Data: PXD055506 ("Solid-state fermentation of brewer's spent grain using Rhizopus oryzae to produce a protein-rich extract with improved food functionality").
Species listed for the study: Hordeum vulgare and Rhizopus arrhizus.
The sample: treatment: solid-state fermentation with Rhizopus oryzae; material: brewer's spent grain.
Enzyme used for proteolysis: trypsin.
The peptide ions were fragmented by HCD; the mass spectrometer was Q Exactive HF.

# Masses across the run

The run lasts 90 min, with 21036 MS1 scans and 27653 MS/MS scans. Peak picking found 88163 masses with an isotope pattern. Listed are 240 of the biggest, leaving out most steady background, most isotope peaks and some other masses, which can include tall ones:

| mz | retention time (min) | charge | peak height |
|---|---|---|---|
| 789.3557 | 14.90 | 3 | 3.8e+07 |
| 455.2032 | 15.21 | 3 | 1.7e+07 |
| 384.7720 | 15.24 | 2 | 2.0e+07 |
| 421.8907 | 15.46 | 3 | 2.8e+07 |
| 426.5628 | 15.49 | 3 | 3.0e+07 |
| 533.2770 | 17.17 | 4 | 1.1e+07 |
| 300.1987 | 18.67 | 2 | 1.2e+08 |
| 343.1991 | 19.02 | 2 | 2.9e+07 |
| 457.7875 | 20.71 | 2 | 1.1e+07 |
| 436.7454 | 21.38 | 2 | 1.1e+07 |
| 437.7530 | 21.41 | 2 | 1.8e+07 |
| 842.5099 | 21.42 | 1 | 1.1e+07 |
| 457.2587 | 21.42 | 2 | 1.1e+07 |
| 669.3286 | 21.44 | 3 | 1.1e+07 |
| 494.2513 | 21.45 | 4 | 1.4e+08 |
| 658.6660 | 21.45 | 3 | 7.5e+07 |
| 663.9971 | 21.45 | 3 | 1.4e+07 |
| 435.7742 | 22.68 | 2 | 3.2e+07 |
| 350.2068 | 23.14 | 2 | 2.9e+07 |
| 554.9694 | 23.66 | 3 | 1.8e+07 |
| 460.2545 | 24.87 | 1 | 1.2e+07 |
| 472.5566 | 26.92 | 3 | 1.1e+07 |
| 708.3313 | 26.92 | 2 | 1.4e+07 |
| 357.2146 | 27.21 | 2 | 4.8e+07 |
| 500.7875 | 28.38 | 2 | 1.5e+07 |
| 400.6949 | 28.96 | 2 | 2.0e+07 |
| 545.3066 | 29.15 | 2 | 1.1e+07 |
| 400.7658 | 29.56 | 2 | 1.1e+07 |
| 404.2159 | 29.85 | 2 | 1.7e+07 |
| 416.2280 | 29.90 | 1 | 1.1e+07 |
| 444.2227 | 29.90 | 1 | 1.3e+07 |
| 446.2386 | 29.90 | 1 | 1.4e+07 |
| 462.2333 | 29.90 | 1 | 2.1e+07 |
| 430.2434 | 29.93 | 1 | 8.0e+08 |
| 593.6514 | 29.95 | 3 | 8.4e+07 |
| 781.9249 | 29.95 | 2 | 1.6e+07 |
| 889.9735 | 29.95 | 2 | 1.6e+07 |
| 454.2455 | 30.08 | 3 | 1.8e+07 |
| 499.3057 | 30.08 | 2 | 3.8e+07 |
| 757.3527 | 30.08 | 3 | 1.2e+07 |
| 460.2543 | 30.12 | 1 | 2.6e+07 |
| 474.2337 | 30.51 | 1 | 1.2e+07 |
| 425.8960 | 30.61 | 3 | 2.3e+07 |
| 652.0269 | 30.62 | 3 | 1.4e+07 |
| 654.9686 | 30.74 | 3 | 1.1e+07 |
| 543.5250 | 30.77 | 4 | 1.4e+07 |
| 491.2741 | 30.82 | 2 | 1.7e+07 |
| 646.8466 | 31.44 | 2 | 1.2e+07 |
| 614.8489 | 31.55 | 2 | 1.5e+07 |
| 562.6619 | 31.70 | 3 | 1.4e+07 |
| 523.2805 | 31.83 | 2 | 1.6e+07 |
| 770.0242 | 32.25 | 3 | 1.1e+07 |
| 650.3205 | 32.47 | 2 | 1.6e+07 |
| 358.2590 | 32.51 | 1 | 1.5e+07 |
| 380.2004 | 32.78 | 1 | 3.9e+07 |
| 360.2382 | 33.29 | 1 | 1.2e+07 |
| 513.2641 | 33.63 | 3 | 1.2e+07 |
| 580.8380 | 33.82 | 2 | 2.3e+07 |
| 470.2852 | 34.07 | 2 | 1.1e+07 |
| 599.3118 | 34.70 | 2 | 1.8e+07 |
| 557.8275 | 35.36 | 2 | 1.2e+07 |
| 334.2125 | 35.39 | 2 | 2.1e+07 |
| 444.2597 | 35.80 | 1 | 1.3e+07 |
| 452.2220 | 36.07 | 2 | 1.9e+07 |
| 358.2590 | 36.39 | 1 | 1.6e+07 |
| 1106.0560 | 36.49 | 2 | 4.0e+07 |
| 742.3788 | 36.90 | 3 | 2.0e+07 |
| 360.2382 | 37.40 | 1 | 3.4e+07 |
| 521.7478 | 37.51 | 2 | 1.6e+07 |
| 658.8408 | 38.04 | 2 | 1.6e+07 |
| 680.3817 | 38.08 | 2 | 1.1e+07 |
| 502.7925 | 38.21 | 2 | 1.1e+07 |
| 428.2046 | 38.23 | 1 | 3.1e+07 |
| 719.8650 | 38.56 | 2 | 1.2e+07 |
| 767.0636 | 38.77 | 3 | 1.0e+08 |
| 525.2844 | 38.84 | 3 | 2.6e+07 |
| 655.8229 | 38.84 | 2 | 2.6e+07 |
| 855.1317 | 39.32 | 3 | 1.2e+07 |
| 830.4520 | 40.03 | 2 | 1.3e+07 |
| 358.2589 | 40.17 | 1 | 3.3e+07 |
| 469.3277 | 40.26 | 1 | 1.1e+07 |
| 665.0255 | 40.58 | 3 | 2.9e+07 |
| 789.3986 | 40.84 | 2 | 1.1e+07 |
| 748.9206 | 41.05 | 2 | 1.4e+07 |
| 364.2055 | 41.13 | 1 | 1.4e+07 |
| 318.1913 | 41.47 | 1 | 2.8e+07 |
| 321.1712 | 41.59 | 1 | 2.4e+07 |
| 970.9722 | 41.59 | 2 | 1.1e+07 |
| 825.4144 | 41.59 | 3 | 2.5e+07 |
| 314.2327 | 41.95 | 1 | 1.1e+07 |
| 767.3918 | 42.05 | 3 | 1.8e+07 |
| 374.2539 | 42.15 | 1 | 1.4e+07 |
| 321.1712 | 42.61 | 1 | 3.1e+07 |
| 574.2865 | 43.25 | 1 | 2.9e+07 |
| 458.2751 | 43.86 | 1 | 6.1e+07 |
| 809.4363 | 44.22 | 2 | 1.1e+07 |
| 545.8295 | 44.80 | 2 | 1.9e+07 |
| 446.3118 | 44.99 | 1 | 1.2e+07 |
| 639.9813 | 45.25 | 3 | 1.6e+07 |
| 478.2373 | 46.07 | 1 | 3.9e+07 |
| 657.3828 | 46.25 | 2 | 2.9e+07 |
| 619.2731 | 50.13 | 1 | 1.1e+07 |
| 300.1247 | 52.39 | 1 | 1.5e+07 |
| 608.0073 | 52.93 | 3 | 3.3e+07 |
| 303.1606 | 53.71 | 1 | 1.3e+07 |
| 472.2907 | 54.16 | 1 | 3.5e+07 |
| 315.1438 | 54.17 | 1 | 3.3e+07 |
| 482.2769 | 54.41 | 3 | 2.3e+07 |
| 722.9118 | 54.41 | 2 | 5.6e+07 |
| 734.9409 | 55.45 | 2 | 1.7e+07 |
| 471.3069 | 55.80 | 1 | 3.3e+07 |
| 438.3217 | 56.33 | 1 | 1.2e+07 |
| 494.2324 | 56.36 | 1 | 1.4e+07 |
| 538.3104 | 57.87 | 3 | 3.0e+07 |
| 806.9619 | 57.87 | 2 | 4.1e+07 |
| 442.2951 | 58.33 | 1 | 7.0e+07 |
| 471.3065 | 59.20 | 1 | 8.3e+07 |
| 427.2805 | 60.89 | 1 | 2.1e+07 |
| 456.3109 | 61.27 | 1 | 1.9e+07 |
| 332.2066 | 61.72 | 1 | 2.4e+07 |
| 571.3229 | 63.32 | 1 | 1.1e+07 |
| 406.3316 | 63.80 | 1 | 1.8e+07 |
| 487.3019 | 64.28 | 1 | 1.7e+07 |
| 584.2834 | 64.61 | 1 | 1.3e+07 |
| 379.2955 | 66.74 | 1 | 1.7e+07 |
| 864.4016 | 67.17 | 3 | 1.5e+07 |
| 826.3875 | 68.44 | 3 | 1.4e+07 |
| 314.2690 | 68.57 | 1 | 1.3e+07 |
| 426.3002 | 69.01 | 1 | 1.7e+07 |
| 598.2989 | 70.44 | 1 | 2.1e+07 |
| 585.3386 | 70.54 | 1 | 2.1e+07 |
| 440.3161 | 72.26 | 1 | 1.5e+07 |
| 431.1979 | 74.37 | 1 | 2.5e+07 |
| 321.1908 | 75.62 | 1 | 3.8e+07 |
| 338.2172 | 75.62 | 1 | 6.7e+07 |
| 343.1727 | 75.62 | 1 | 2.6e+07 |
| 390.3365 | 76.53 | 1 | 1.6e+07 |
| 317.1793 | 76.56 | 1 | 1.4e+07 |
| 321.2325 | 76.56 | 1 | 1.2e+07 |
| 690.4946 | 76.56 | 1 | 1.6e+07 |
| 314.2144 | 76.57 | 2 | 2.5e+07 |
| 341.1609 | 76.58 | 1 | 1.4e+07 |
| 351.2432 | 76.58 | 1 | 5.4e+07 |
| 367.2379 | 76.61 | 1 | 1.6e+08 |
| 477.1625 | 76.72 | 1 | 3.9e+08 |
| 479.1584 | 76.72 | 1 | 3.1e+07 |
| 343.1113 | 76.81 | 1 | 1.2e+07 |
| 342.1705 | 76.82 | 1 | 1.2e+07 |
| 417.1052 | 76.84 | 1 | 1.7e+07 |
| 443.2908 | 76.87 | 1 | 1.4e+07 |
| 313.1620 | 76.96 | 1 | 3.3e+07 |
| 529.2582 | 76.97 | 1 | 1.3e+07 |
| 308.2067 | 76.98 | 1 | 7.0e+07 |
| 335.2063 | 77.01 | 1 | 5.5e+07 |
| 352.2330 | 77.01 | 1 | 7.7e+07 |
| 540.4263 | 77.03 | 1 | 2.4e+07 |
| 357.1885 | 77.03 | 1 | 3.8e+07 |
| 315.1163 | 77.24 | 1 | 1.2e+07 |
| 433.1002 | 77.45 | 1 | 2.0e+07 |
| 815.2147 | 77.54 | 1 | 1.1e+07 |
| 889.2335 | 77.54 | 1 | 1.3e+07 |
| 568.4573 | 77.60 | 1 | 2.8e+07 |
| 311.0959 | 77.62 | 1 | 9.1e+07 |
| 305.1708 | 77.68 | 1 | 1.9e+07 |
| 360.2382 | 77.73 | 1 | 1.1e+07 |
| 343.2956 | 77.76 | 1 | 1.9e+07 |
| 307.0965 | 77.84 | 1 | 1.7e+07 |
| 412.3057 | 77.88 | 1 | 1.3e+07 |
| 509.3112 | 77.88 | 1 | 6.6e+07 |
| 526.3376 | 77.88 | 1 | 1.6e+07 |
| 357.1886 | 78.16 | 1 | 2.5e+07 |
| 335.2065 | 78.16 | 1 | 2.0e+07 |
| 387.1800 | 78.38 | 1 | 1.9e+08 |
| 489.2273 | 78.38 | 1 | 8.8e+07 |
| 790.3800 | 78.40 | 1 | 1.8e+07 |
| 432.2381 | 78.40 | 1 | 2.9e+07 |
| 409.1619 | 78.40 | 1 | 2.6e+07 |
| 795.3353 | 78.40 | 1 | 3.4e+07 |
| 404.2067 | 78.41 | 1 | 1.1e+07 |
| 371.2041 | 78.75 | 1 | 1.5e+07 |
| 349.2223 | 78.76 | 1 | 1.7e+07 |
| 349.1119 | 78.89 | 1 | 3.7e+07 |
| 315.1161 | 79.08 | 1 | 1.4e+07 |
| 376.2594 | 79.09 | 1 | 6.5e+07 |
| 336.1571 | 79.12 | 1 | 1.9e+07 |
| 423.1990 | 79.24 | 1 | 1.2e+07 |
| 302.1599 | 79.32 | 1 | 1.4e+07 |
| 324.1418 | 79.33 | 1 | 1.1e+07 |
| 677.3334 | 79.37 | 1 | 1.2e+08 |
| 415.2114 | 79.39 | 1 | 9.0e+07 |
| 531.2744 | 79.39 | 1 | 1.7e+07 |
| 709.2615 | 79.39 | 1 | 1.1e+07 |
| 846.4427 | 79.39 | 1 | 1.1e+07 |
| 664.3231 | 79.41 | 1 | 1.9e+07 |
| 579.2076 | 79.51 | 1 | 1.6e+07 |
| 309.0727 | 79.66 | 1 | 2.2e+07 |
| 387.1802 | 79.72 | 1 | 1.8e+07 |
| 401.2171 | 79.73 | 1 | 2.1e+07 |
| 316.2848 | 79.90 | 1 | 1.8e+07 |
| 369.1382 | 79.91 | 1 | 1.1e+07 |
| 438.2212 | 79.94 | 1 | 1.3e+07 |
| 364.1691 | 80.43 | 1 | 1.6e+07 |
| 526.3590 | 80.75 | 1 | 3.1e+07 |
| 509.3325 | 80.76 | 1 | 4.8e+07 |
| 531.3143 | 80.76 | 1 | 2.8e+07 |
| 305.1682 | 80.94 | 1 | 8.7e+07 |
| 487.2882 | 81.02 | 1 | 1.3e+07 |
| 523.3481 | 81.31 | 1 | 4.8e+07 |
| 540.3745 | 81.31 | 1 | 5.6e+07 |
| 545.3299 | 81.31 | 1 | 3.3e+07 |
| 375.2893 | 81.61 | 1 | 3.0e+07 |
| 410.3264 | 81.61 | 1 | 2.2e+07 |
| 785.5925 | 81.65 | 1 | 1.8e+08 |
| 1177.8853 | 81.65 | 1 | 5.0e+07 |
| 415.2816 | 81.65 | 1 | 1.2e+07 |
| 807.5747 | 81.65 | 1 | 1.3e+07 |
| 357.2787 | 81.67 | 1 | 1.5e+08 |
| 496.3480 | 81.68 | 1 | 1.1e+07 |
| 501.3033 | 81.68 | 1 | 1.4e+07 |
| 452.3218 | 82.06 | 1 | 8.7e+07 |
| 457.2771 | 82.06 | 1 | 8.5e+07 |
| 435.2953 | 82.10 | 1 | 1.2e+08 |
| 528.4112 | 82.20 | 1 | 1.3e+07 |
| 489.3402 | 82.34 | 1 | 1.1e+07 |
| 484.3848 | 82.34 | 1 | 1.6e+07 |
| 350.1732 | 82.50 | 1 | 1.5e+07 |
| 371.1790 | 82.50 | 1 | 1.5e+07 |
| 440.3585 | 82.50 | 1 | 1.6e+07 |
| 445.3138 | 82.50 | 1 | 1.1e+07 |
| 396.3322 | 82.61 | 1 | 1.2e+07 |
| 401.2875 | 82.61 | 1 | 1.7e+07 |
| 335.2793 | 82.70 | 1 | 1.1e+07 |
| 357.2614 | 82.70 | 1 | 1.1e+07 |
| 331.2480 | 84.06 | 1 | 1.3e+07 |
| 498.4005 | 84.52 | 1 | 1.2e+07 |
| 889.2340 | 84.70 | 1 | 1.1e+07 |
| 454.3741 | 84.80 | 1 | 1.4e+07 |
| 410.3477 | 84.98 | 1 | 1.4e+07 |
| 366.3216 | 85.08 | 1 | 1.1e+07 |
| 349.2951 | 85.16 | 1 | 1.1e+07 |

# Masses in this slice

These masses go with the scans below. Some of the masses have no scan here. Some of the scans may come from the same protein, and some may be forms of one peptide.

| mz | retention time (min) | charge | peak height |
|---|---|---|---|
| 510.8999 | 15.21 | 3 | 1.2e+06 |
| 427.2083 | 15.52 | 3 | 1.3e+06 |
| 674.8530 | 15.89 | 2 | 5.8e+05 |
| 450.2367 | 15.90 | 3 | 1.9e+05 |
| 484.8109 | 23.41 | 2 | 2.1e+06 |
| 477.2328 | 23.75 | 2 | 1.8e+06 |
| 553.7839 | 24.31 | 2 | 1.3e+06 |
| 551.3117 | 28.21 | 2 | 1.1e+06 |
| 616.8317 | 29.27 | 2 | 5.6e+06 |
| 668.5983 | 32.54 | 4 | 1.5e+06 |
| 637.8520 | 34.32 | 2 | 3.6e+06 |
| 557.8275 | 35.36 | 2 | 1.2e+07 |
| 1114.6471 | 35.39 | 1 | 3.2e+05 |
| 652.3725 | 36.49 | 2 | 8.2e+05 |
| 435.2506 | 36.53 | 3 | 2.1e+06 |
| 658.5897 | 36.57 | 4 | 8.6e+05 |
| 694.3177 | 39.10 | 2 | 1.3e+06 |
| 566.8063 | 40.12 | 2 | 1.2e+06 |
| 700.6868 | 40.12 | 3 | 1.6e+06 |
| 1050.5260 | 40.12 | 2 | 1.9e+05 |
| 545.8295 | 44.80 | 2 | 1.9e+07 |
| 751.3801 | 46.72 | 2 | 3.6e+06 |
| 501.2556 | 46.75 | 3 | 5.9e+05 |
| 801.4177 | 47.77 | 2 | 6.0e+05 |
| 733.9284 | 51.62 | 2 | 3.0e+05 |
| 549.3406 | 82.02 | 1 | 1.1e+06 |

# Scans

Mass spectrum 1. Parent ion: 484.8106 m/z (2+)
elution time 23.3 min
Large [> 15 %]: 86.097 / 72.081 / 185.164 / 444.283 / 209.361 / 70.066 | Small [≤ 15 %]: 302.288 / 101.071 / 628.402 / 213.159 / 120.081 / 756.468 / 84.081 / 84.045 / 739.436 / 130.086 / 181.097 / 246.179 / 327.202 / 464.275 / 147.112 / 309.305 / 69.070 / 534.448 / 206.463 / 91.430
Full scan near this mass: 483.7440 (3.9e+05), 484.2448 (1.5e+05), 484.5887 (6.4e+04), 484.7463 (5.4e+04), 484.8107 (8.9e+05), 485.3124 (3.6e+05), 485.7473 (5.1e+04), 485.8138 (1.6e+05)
Best match: IVQALPTVK
P(correct): 80%
Could also be: other (20%)
From: Phosphoglycerate kinase (G6F51_010237, A0A9P6Y236), if the peptide is right
Peaks accounted for: imm P at 70.066, imm V at 72.081, imm Q-NH3 at 84.045, imm K-NH3 at 84.081, imm L/I at 86.097, imm Q at 101.071, y1-NH3 at 130.086, y1 at 147.112, a2 at 185.164, b2 at 213.159, y2 at 246.179, y4 at 444.283, y6 at 628.402, y7-NH3 at 739.436, y7 at 756.468

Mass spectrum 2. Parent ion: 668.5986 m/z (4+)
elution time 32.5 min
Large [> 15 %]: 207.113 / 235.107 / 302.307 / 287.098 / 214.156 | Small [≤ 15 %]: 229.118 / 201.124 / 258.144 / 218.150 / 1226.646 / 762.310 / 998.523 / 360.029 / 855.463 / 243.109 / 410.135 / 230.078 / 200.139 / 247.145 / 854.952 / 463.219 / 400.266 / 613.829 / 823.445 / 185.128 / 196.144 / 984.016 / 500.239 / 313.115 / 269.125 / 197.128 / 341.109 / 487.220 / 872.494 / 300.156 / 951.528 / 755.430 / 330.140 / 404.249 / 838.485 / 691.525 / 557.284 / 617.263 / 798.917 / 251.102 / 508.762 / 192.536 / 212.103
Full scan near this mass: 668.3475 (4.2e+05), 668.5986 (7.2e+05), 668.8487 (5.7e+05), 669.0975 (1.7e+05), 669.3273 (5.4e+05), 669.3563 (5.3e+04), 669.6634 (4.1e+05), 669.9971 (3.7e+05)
Best match: YALDNGASAVILM(ox)SHLGRPNGEAVAK as its M+1 isotope
P(correct): 55%
Could also be: other (45%)
From: Phosphoglycerate kinase (G6F51_010237, A0A9P6Y236), if the peptide is right
Peaks accounted for: int. AL at 185.128, y2-H2O at 200.139, y2-NH3 at 201.124, a2 at 207.113, int. PN at 212.103, y2 at 218.150, int. LD at 229.118, int. DN at 230.078, b2 at 235.107, int. NGA at 243.109, int. SAV at 258.144, int. PNG at 269.125, int. DNG at 287.098, int. ALD at 300.156, int. NGAS at 330.140, b4 at 463.219, y6-NH3 at 557.284, b6-NH3 at 617.263, y16++ at 854.952, y10 at 998.523

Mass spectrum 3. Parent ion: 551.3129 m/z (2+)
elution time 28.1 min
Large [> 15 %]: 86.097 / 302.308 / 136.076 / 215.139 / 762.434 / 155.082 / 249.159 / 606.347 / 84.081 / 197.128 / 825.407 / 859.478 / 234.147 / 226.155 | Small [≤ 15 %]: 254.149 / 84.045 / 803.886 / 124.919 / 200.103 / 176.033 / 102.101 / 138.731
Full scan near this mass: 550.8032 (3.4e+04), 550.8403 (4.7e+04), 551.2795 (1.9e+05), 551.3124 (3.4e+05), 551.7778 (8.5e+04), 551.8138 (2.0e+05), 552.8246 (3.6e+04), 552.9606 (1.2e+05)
Best match: ELPGVTALSSK
P(correct): 90%
From: Phosphoglycerate kinase (G6F51_010237, A0A9P6Y236)
Peaks accounted for: imm E-H2O at 84.045, imm K-NH3 at 84.081, imm L/I at 86.097, int. PG at 155.082, a2 at 215.139, y2 at 234.147, int. PGV at 254.149, y6 at 606.347, y8 at 762.434, y9 at 859.478

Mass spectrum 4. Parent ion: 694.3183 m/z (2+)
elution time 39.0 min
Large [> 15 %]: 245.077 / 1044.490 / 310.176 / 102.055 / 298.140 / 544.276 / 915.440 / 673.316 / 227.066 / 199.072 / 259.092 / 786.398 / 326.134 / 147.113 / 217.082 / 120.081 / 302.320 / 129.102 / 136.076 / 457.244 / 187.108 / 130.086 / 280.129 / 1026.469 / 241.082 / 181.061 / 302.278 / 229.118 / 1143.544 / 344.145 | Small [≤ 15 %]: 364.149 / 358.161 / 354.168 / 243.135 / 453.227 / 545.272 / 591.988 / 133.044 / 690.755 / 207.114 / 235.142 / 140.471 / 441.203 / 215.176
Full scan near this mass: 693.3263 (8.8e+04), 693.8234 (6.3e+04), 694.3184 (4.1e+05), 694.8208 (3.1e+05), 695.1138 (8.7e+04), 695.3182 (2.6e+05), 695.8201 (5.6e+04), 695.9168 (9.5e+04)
Best match: EDVEELESFYK
P(correct): 99%
From: Fructose-1,6-bisphosphatase (G6F51_010528, A0A9P7C5T8)
Peaks accounted for: a1 at 102.055, imm F at 120.081, y1-H2O at 129.102, y1-NH3 at 130.086, imm Y at 136.076, y1 at 147.113, a2 at 217.082, b2-H2O at 227.066, int. VE at 229.118, int. EE-H2O at 241.082, int. EL at 243.135, b2 at 245.077, int. EE at 259.092, y2 at 310.176, b3-H2O at 326.134, b3 at 344.145, int. VEE at 358.161, int. ESF at 364.149, y3 at 457.244, y4 at 544.276, y5 at 673.316, y6 at 786.398, y7 at 915.440, y8-H2O at 1026.469, y8 at 1044.490, y9 at 1143.544

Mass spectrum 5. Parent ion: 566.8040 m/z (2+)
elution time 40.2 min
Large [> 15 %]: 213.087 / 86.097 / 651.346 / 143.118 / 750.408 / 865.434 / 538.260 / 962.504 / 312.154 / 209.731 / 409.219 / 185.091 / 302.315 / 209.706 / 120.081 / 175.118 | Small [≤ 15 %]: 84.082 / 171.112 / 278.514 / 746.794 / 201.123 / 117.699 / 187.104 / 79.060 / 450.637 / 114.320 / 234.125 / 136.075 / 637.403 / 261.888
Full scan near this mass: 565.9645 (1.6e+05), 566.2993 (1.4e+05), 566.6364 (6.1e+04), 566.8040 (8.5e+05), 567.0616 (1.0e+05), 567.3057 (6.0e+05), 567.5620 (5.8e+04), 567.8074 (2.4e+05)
Best match: GIPDVLEAYR
P(correct): 99%
From: Trehalose synthase (G6F51_009817, A0A9P6Y3L1)
Peaks accounted for: imm L/I at 86.097, imm Y at 136.075, a2 at 143.118, b2 at 171.112, y1 at 175.118, int. PD-CO at 185.091, int. PD at 213.087, int. PDV at 312.154, y3 at 409.219, y4 at 538.260, y5 at 651.346, y6 at 750.408, y7 at 865.434, y8 at 962.504

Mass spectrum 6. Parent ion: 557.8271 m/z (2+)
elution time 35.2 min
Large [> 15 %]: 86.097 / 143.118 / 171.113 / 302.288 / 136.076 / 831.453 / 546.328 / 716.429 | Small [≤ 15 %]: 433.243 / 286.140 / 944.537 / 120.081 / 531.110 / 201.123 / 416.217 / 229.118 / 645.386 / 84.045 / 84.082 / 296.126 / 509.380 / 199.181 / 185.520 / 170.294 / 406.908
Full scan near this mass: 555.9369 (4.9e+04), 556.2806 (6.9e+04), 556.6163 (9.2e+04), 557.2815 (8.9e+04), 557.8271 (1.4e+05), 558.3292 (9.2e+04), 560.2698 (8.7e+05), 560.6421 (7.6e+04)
Best match: AVLDAVINATK
P(correct): 99%
From: Phosphoglycerate kinase (G6F51_010237, A0A9P6Y236)
Peaks accounted for: imm K-NH3 at 84.082, imm L/I at 86.097, a2 at 143.118, b2 at 171.113, int. LD-CO at 201.123, int. LD at 229.118, int. DAV at 286.140, y4-NH3 at 416.217, y4 at 433.243, y5 at 546.328, y6 at 645.386, y7 at 716.429, y8 at 831.453, y9 at 944.537

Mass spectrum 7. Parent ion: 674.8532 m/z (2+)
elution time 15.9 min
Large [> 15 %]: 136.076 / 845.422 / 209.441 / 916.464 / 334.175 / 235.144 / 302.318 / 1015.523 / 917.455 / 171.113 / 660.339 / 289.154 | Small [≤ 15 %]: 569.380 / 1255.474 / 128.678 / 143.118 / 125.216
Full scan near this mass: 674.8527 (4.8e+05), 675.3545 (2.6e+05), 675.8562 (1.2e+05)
Best match: VAYVAGGAAQNTAR
P(correct): 90%
From: Adenosine kinase (G6F51_002567, A0A9P7CFH5)
Peaks accounted for: imm Y at 136.076, a2 at 143.118, b2 at 171.113, b3 at 334.175, y6 at 660.339, y9 at 845.422, y10 at 916.464, y11 at 1015.523

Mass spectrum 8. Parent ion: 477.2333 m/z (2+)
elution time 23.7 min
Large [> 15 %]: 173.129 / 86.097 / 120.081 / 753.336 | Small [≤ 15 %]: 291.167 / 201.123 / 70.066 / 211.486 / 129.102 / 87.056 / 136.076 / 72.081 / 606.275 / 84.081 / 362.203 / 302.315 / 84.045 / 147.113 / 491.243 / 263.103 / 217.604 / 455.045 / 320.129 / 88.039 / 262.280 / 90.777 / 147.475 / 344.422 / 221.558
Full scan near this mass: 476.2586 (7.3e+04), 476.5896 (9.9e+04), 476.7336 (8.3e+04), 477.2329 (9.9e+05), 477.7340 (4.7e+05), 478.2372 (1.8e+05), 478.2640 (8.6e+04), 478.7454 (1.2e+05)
Best match: SLFDEAGSK
P(correct): 99%
From: a variant or close relative of Phosphoglycerate kinase (G6F51_010237, A0A9P6Y236)
Peaks accounted for: imm E-H2O at 84.045, imm K-NH3 at 84.081, imm L/I at 86.097, imm D at 88.039, imm F at 120.081, y1-H2O at 129.102, y1 at 147.113, a2 at 173.129, b2 at 201.123, int. FD at 263.103, y3 at 291.167, y4 at 362.203, y5 at 491.243, y6 at 606.275, y7 at 753.336

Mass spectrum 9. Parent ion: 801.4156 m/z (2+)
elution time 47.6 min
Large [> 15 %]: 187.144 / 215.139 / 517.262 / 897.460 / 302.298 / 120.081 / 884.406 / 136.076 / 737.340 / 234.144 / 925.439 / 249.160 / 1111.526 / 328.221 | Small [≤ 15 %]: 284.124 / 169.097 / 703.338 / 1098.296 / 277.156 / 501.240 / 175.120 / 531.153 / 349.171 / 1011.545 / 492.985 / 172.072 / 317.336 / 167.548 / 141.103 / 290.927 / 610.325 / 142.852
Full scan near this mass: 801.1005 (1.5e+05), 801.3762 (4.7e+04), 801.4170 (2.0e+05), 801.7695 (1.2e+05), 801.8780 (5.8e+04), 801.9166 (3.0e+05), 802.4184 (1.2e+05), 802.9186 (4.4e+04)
Best match: TLLYGGIFGYPADSK
P(correct): 99%
From: Fructose-1,6-bisphosphatase (G6F51_010528, A0A9P7C5T8)
Peaks accounted for: imm F at 120.081, imm Y at 136.076, int. PA-CO at 141.103, int. PA at 169.097, a2 at 187.144, b2 at 215.139, y2 at 234.144, int. PAD at 284.124, b3 at 328.221, y3 at 349.171, y5 at 517.262, y7 at 737.340, y8 at 884.406, y11 at 1111.526

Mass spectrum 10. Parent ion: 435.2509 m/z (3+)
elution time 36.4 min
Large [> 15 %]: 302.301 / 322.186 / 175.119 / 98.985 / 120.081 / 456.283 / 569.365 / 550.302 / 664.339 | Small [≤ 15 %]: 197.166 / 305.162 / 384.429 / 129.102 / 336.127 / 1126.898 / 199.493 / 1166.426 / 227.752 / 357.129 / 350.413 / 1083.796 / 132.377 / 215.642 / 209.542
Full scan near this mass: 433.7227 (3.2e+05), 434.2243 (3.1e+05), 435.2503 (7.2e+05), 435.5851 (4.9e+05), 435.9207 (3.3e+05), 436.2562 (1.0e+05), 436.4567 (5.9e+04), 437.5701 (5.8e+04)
Best match: KLDVLANDIFR
P(correct): 99%
From: Fructose-1,6-bisphosphatase (G6F51_010528, A0A9P7C5T8)
Peaks accounted for: imm F at 120.081, y1 at 175.119, y2-NH3 at 305.162, y2 at 322.186, b4 at 456.283, y4 at 550.302, b5 at 569.365, y5 at 664.339

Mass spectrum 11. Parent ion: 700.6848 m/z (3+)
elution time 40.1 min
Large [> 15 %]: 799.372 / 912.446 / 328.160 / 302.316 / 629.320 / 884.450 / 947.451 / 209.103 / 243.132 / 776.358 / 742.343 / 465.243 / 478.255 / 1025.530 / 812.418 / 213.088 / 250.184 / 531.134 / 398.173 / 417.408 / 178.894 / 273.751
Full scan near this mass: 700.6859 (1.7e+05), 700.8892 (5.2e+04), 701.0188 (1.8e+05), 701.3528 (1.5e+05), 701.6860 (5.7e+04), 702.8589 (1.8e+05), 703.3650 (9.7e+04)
Best match: VIHDNYGILEGLM(ox)TTVHAT
P(correct): 90%
From: Glyceraldehyde-3-phosphate dehydrogenase (G6F64_000857, A0A9P6XJJ9)
Peaks accounted for: int. HA at 209.103, int. LE at 243.132, y3 at 328.160, b4 at 465.243, y6 at 629.320, b6 at 742.343, y7 at 776.358, b7 at 799.372, a8 at 884.450, b8 at 912.446, b9 at 1025.530

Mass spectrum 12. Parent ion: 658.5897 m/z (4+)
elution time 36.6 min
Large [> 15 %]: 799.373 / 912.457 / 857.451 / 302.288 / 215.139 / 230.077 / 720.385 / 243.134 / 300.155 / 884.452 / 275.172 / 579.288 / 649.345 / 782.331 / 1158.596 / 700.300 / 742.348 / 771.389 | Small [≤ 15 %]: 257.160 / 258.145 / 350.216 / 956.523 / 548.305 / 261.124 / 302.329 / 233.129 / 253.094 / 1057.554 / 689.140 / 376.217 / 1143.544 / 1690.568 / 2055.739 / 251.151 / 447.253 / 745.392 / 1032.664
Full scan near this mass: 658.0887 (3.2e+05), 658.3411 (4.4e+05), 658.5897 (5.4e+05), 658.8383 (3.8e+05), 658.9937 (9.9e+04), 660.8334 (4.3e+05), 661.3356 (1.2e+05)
Best match: VIHDNYGILEGLM(ox)TTVHATTATQK as its M+2 isotope
P(correct): 99%
From: Glyceraldehyde-3-phosphate dehydrogenase (G6F64_000857, A0A9P6XJJ9)
Peaks accounted for: int. LE-CO at 215.139, int. DN at 230.077, b4++ at 233.129, int. LE at 243.134, int. IH at 251.151, int. HD at 253.094, y2-H2O at 257.160, y2-NH3 at 258.145, int. LM(ox) at 261.124, y2 at 275.172, int. LEG at 300.155, b3 at 350.216, y3 at 376.217, y4 at 447.253, y5 at 548.305, b5 at 579.288, y6 at 649.345, y7 at 720.385, b6 at 742.348, b7 at 799.373, y8 at 857.451, b8 at 912.457, y9 at 956.523, y10 at 1057.554, y11 at 1158.596

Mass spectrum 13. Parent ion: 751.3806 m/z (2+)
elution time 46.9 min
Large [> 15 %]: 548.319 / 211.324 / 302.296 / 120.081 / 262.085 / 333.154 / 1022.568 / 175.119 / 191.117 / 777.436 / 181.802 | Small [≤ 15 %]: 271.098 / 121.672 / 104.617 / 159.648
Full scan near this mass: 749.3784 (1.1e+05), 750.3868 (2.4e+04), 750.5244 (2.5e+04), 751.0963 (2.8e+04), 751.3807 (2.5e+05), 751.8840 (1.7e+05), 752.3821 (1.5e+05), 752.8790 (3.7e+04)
Best match: AFNM(ox)FVLDPIYR
P(correct): 90%
From: Elongation factor 2 (G6F64_013654, A0A9P7BJQ2)
Peaks accounted for: imm F at 120.081, y1 at 175.119, a2 at 191.117, int. NM(ox) at 262.085, b3 at 333.154, y4 at 548.319, y8 at 1022.568

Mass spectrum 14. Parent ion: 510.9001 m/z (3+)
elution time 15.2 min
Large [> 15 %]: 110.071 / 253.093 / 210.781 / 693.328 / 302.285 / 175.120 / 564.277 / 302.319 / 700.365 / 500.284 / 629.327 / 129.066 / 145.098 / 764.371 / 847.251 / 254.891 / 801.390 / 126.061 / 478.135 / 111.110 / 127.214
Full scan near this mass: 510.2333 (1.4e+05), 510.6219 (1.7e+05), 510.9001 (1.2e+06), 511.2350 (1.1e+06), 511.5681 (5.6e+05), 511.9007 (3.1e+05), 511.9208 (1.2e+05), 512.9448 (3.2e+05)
Best match: HDPSTQTAEEM(ox)IR
P(correct): 90%
From: Trehalose synthase (G6F51_009817, A0A9P6Y3L1)
Peaks accounted for: imm H at 110.071, y1 at 175.120, b2 at 253.093, y4-CH4SO at 500.284, y4 at 564.277, y5-CH4SO at 629.327, y5 at 693.328, y6-CH4SO at 700.365, y6 at 764.371

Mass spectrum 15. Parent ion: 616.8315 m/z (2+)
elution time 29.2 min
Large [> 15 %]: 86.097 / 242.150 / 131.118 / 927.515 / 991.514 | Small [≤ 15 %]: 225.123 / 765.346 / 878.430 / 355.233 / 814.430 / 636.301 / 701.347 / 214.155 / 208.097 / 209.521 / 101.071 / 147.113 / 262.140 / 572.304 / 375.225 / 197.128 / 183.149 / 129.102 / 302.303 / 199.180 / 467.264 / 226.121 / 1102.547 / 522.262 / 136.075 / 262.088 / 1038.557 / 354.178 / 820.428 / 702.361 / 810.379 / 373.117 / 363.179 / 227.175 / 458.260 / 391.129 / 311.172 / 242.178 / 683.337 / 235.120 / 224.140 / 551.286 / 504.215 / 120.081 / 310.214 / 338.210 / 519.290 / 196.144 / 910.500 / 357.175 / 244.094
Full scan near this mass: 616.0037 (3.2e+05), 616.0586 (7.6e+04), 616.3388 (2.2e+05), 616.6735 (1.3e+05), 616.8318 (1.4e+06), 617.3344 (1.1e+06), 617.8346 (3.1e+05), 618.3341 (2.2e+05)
Best match: IQLIENM(ox)LDK
P(correct): 99%
From: Phosphoglycerate kinase (G6F51_010237, A0A9P6Y236)
Peaks accounted for: imm L/I at 86.097, imm Q at 101.071, y1-H2O at 129.102, y1 at 147.113, int. LI-CO at 199.180, a2 at 214.155, b2-H2O at 224.140, b2-NH3 at 225.123, int. LI at 227.175, b2 at 242.150, int. EN at 244.094, y2 at 262.140, b3-NH3 at 338.210, b3 at 355.233, int. IEN at 357.175, int. ENM(ox)-H2O at 373.117, y3 at 375.225, int. ENM(ox) at 391.129, y4-CH4SO at 458.260, int. IENM(ox) at 504.215, y4 at 522.262, y9-H2O++ at 551.286, y5-CH4SO at 572.304, y5 at 636.301, y6-CH4SO at 701.347, y6 at 765.346, y7-CH4SO at 814.430, y7 at 878.430, y8-CH4SO at 927.515, y8 at 991.514, y9-NH3 at 1102.547

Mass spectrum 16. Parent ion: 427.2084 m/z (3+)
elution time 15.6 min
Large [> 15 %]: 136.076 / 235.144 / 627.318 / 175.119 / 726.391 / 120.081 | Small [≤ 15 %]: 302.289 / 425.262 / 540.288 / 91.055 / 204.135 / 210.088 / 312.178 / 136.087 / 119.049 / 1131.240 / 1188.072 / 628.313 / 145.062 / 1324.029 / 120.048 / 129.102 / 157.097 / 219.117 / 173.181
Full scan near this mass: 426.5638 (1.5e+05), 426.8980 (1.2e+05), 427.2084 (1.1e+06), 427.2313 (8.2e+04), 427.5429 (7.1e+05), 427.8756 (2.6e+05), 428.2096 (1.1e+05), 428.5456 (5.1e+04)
Best match: YVGSM(ox)VSDIHR
P(correct): 99%
From: Fructose-1,6-bisphosphatase (G6F51_010528, A0A9P7C5T8)
Peaks accounted for: int. VG-CO at 129.102, imm Y at 136.076, int. GS at 145.062, int. VG at 157.097, y1 at 175.119, a2 at 235.144, y2 at 312.178, y3 at 425.262, y4 at 540.288, y5 at 627.318, y6 at 726.391

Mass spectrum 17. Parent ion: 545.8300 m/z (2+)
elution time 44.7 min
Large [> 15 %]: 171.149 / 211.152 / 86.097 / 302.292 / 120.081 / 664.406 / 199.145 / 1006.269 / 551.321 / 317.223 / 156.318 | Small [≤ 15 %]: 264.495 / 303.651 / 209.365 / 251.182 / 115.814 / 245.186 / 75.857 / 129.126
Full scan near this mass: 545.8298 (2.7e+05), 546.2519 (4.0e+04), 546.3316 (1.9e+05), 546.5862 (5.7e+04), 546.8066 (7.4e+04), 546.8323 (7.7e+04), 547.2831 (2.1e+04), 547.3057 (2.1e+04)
Best match: VVDLLAYVAK
P(correct): 80%
Could also be: other (20%)
From: Glyceraldehyde-3-phosphate dehydrogenase (G6F64_000857, A0A9P6XJJ9), if the peptide is right
Peaks accounted for: imm L/I at 86.097, a2 at 171.149, b2 at 199.145, y3 at 317.223, y5 at 551.321, y6 at 664.406

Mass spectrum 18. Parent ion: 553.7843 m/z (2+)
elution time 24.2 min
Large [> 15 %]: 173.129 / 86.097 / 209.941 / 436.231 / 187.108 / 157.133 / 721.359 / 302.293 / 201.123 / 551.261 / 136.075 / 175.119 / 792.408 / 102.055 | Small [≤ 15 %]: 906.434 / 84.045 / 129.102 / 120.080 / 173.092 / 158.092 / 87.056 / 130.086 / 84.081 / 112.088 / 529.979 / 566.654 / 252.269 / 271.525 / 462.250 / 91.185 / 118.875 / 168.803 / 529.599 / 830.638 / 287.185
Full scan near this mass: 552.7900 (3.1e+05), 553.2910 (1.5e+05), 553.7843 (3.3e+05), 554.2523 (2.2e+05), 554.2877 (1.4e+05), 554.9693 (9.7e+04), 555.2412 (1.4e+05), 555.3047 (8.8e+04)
Best match: TVNAGIN(deam)GFGR
P(correct): 99%
From: Glyceraldehyde-3-phosphate dehydrogenase (G6F64_000857, A0A9P6XJJ9)
Peaks accounted for: imm L/I at 86.097, imm N at 87.056, imm R-NH3 at 112.088, imm F at 120.080, y1-NH3 at 158.092, a2 at 173.129, y1 at 175.119, b2 at 201.123, y4 at 436.231, y5 at 551.261, y7 at 721.359, y8 at 792.408, y9 at 906.434

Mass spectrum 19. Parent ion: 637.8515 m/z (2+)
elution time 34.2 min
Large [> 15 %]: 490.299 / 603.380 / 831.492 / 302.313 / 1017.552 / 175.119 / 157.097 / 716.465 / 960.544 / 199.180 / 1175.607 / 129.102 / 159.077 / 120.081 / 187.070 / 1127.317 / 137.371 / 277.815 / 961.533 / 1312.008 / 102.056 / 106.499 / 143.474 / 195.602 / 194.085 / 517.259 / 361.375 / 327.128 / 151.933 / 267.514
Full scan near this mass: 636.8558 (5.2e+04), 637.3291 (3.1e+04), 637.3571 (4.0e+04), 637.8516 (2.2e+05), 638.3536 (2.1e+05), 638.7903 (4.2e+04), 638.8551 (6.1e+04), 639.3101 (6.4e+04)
Best match: VGTGEDLITLTR
P(correct): 99%
From: Fructose-1,6-bisphosphatase (G6F51_010528, A0A9P7C5T8)
Peaks accounted for: imm E at 102.056, a2 at 129.102, b2 at 157.097, int. GT at 159.077, y1 at 175.119, int. GE at 187.070, y4 at 490.299, y5 at 603.380, y6 at 716.465, y7 at 831.492, y8 at 960.544, y9 at 1017.552

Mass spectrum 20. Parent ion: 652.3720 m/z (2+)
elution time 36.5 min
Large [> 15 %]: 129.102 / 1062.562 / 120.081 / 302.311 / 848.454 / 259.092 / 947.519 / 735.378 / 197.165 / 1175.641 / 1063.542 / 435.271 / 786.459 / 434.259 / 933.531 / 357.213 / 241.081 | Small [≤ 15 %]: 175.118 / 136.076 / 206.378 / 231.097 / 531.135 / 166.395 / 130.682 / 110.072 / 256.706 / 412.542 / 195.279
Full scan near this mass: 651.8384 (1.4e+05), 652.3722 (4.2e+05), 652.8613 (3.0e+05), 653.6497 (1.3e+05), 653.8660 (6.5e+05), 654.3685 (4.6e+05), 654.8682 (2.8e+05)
Best match: KLDVLANDIFR
P(correct): 99%
From: Fructose-1,6-bisphosphatase (G6F51_010528, A0A9P7C5T8)
Peaks accounted for: imm F at 120.081, y1 at 175.118, b3 at 357.213, y3 at 435.271, y6 at 735.378, y7 at 848.454, y8 at 947.519, y9 at 1062.562, y10 at 1175.641

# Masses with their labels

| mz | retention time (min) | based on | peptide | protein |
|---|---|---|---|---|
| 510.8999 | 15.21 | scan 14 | HDPSTQTAEEM(ox)IR | Trehalose synthase (A0A9P6Y3L1) |
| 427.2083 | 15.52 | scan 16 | YVGSM(ox)VSDIHR | Fructose-1,6-bisphosphatase (A0A9P7C5T8) |
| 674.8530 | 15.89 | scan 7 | VAYVAGGAAQNTAR | Adenosine kinase (A0A9P7CFH5) |
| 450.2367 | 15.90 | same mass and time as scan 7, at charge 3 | VAYVAGGAAQNTAR | Adenosine kinase (A0A9P7CFH5) |
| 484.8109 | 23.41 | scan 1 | IVQALPTVK (uncertain) | Phosphoglycerate kinase (A0A9P6Y236), if the peptide is right |
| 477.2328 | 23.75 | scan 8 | SLFDEAGSK | a variant or close relative of Phosphoglycerate kinase (A0A9P6Y236) |
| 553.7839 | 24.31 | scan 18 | TVNAGIN(deam)GFGR | Glyceraldehyde-3-phosphate dehydrogenase (A0A9P6XJJ9) |
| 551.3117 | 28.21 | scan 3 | ELPGVTALSSK | Phosphoglycerate kinase (A0A9P6Y236) |
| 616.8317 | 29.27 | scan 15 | IQLIENM(ox)LDK | Phosphoglycerate kinase (A0A9P6Y236) |
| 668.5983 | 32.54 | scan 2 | YALDNGASAVILM(ox)SHLGRPNGEAVAK as its M+1 isotope (uncertain) | Phosphoglycerate kinase (A0A9P6Y236), if the peptide is right |
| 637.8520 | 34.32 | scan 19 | VGTGEDLITLTR | Fructose-1,6-bisphosphatase (A0A9P7C5T8) |
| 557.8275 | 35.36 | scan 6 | AVLDAVINATK | Phosphoglycerate kinase (A0A9P6Y236) |
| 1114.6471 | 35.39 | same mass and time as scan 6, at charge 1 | AVLDAVINATK | Phosphoglycerate kinase (A0A9P6Y236) |
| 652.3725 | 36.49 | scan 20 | KLDVLANDIFR | Fructose-1,6-bisphosphatase (A0A9P7C5T8) |
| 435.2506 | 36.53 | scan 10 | KLDVLANDIFR | Fructose-1,6-bisphosphatase (A0A9P7C5T8) |
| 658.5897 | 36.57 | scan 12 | VIHDNYGILEGLM(ox)TTVHATTATQK as its M+2 isotope | Glyceraldehyde-3-phosphate dehydrogenase (A0A9P6XJJ9) |
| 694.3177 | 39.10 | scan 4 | EDVEELESFYK | Fructose-1,6-bisphosphatase (A0A9P7C5T8) |
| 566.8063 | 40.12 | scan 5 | GIPDVLEAYR | Trehalose synthase (A0A9P6Y3L1) |
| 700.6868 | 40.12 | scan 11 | VIHDNYGILEGLM(ox)TTVHAT | Glyceraldehyde-3-phosphate dehydrogenase (A0A9P6XJJ9) |
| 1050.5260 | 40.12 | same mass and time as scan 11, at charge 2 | VIHDNYGILEGLM(ox)TTVHAT | Glyceraldehyde-3-phosphate dehydrogenase (A0A9P6XJJ9) |
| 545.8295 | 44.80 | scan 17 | VVDLLAYVAK (uncertain) | Glyceraldehyde-3-phosphate dehydrogenase (A0A9P6XJJ9), if the peptide is right |
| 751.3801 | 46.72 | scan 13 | AFNM(ox)FVLDPIYR | Elongation factor 2 (A0A9P7BJQ2) |
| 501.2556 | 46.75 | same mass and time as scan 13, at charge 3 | AFNM(ox)FVLDPIYR | Elongation factor 2 (A0A9P7BJQ2) |
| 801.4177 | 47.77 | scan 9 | TLLYGGIFGYPADSK | Fructose-1,6-bisphosphatase (A0A9P7C5T8) |
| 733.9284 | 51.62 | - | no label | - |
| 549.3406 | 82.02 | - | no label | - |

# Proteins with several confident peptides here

- Scans 3, 6, 8 and 15: 4 peptides of Phosphoglycerate kinase (G6F51_010237, A0A9P6Y236) or of its close relatives. Scans 1 and 2 may belong here too.
- Scans 4, 9, 10, 16, 19 and 20: 5 peptides of Fructose-1,6-bisphosphatase (G6F51_010528, A0A9P7C5T8). These scans cover residues 11-22, 80-90, 247-272 and 325-335 of its 337 residues.
- Scans 5 and 14: 2 peptides of Trehalose synthase (G6F51_009817, A0A9P6Y3L1). These scans cover residues 63-75 and 455-464 of its 680 residues.
- Scans 11, 12 and 18: 3 peptides of Glyceraldehyde-3-phosphate dehydrogenase (G6F64_000857, A0A9P6XJJ9). These scans cover residues 2-12 and 162-185 of its 338 residues. Scan 17 may belong here too.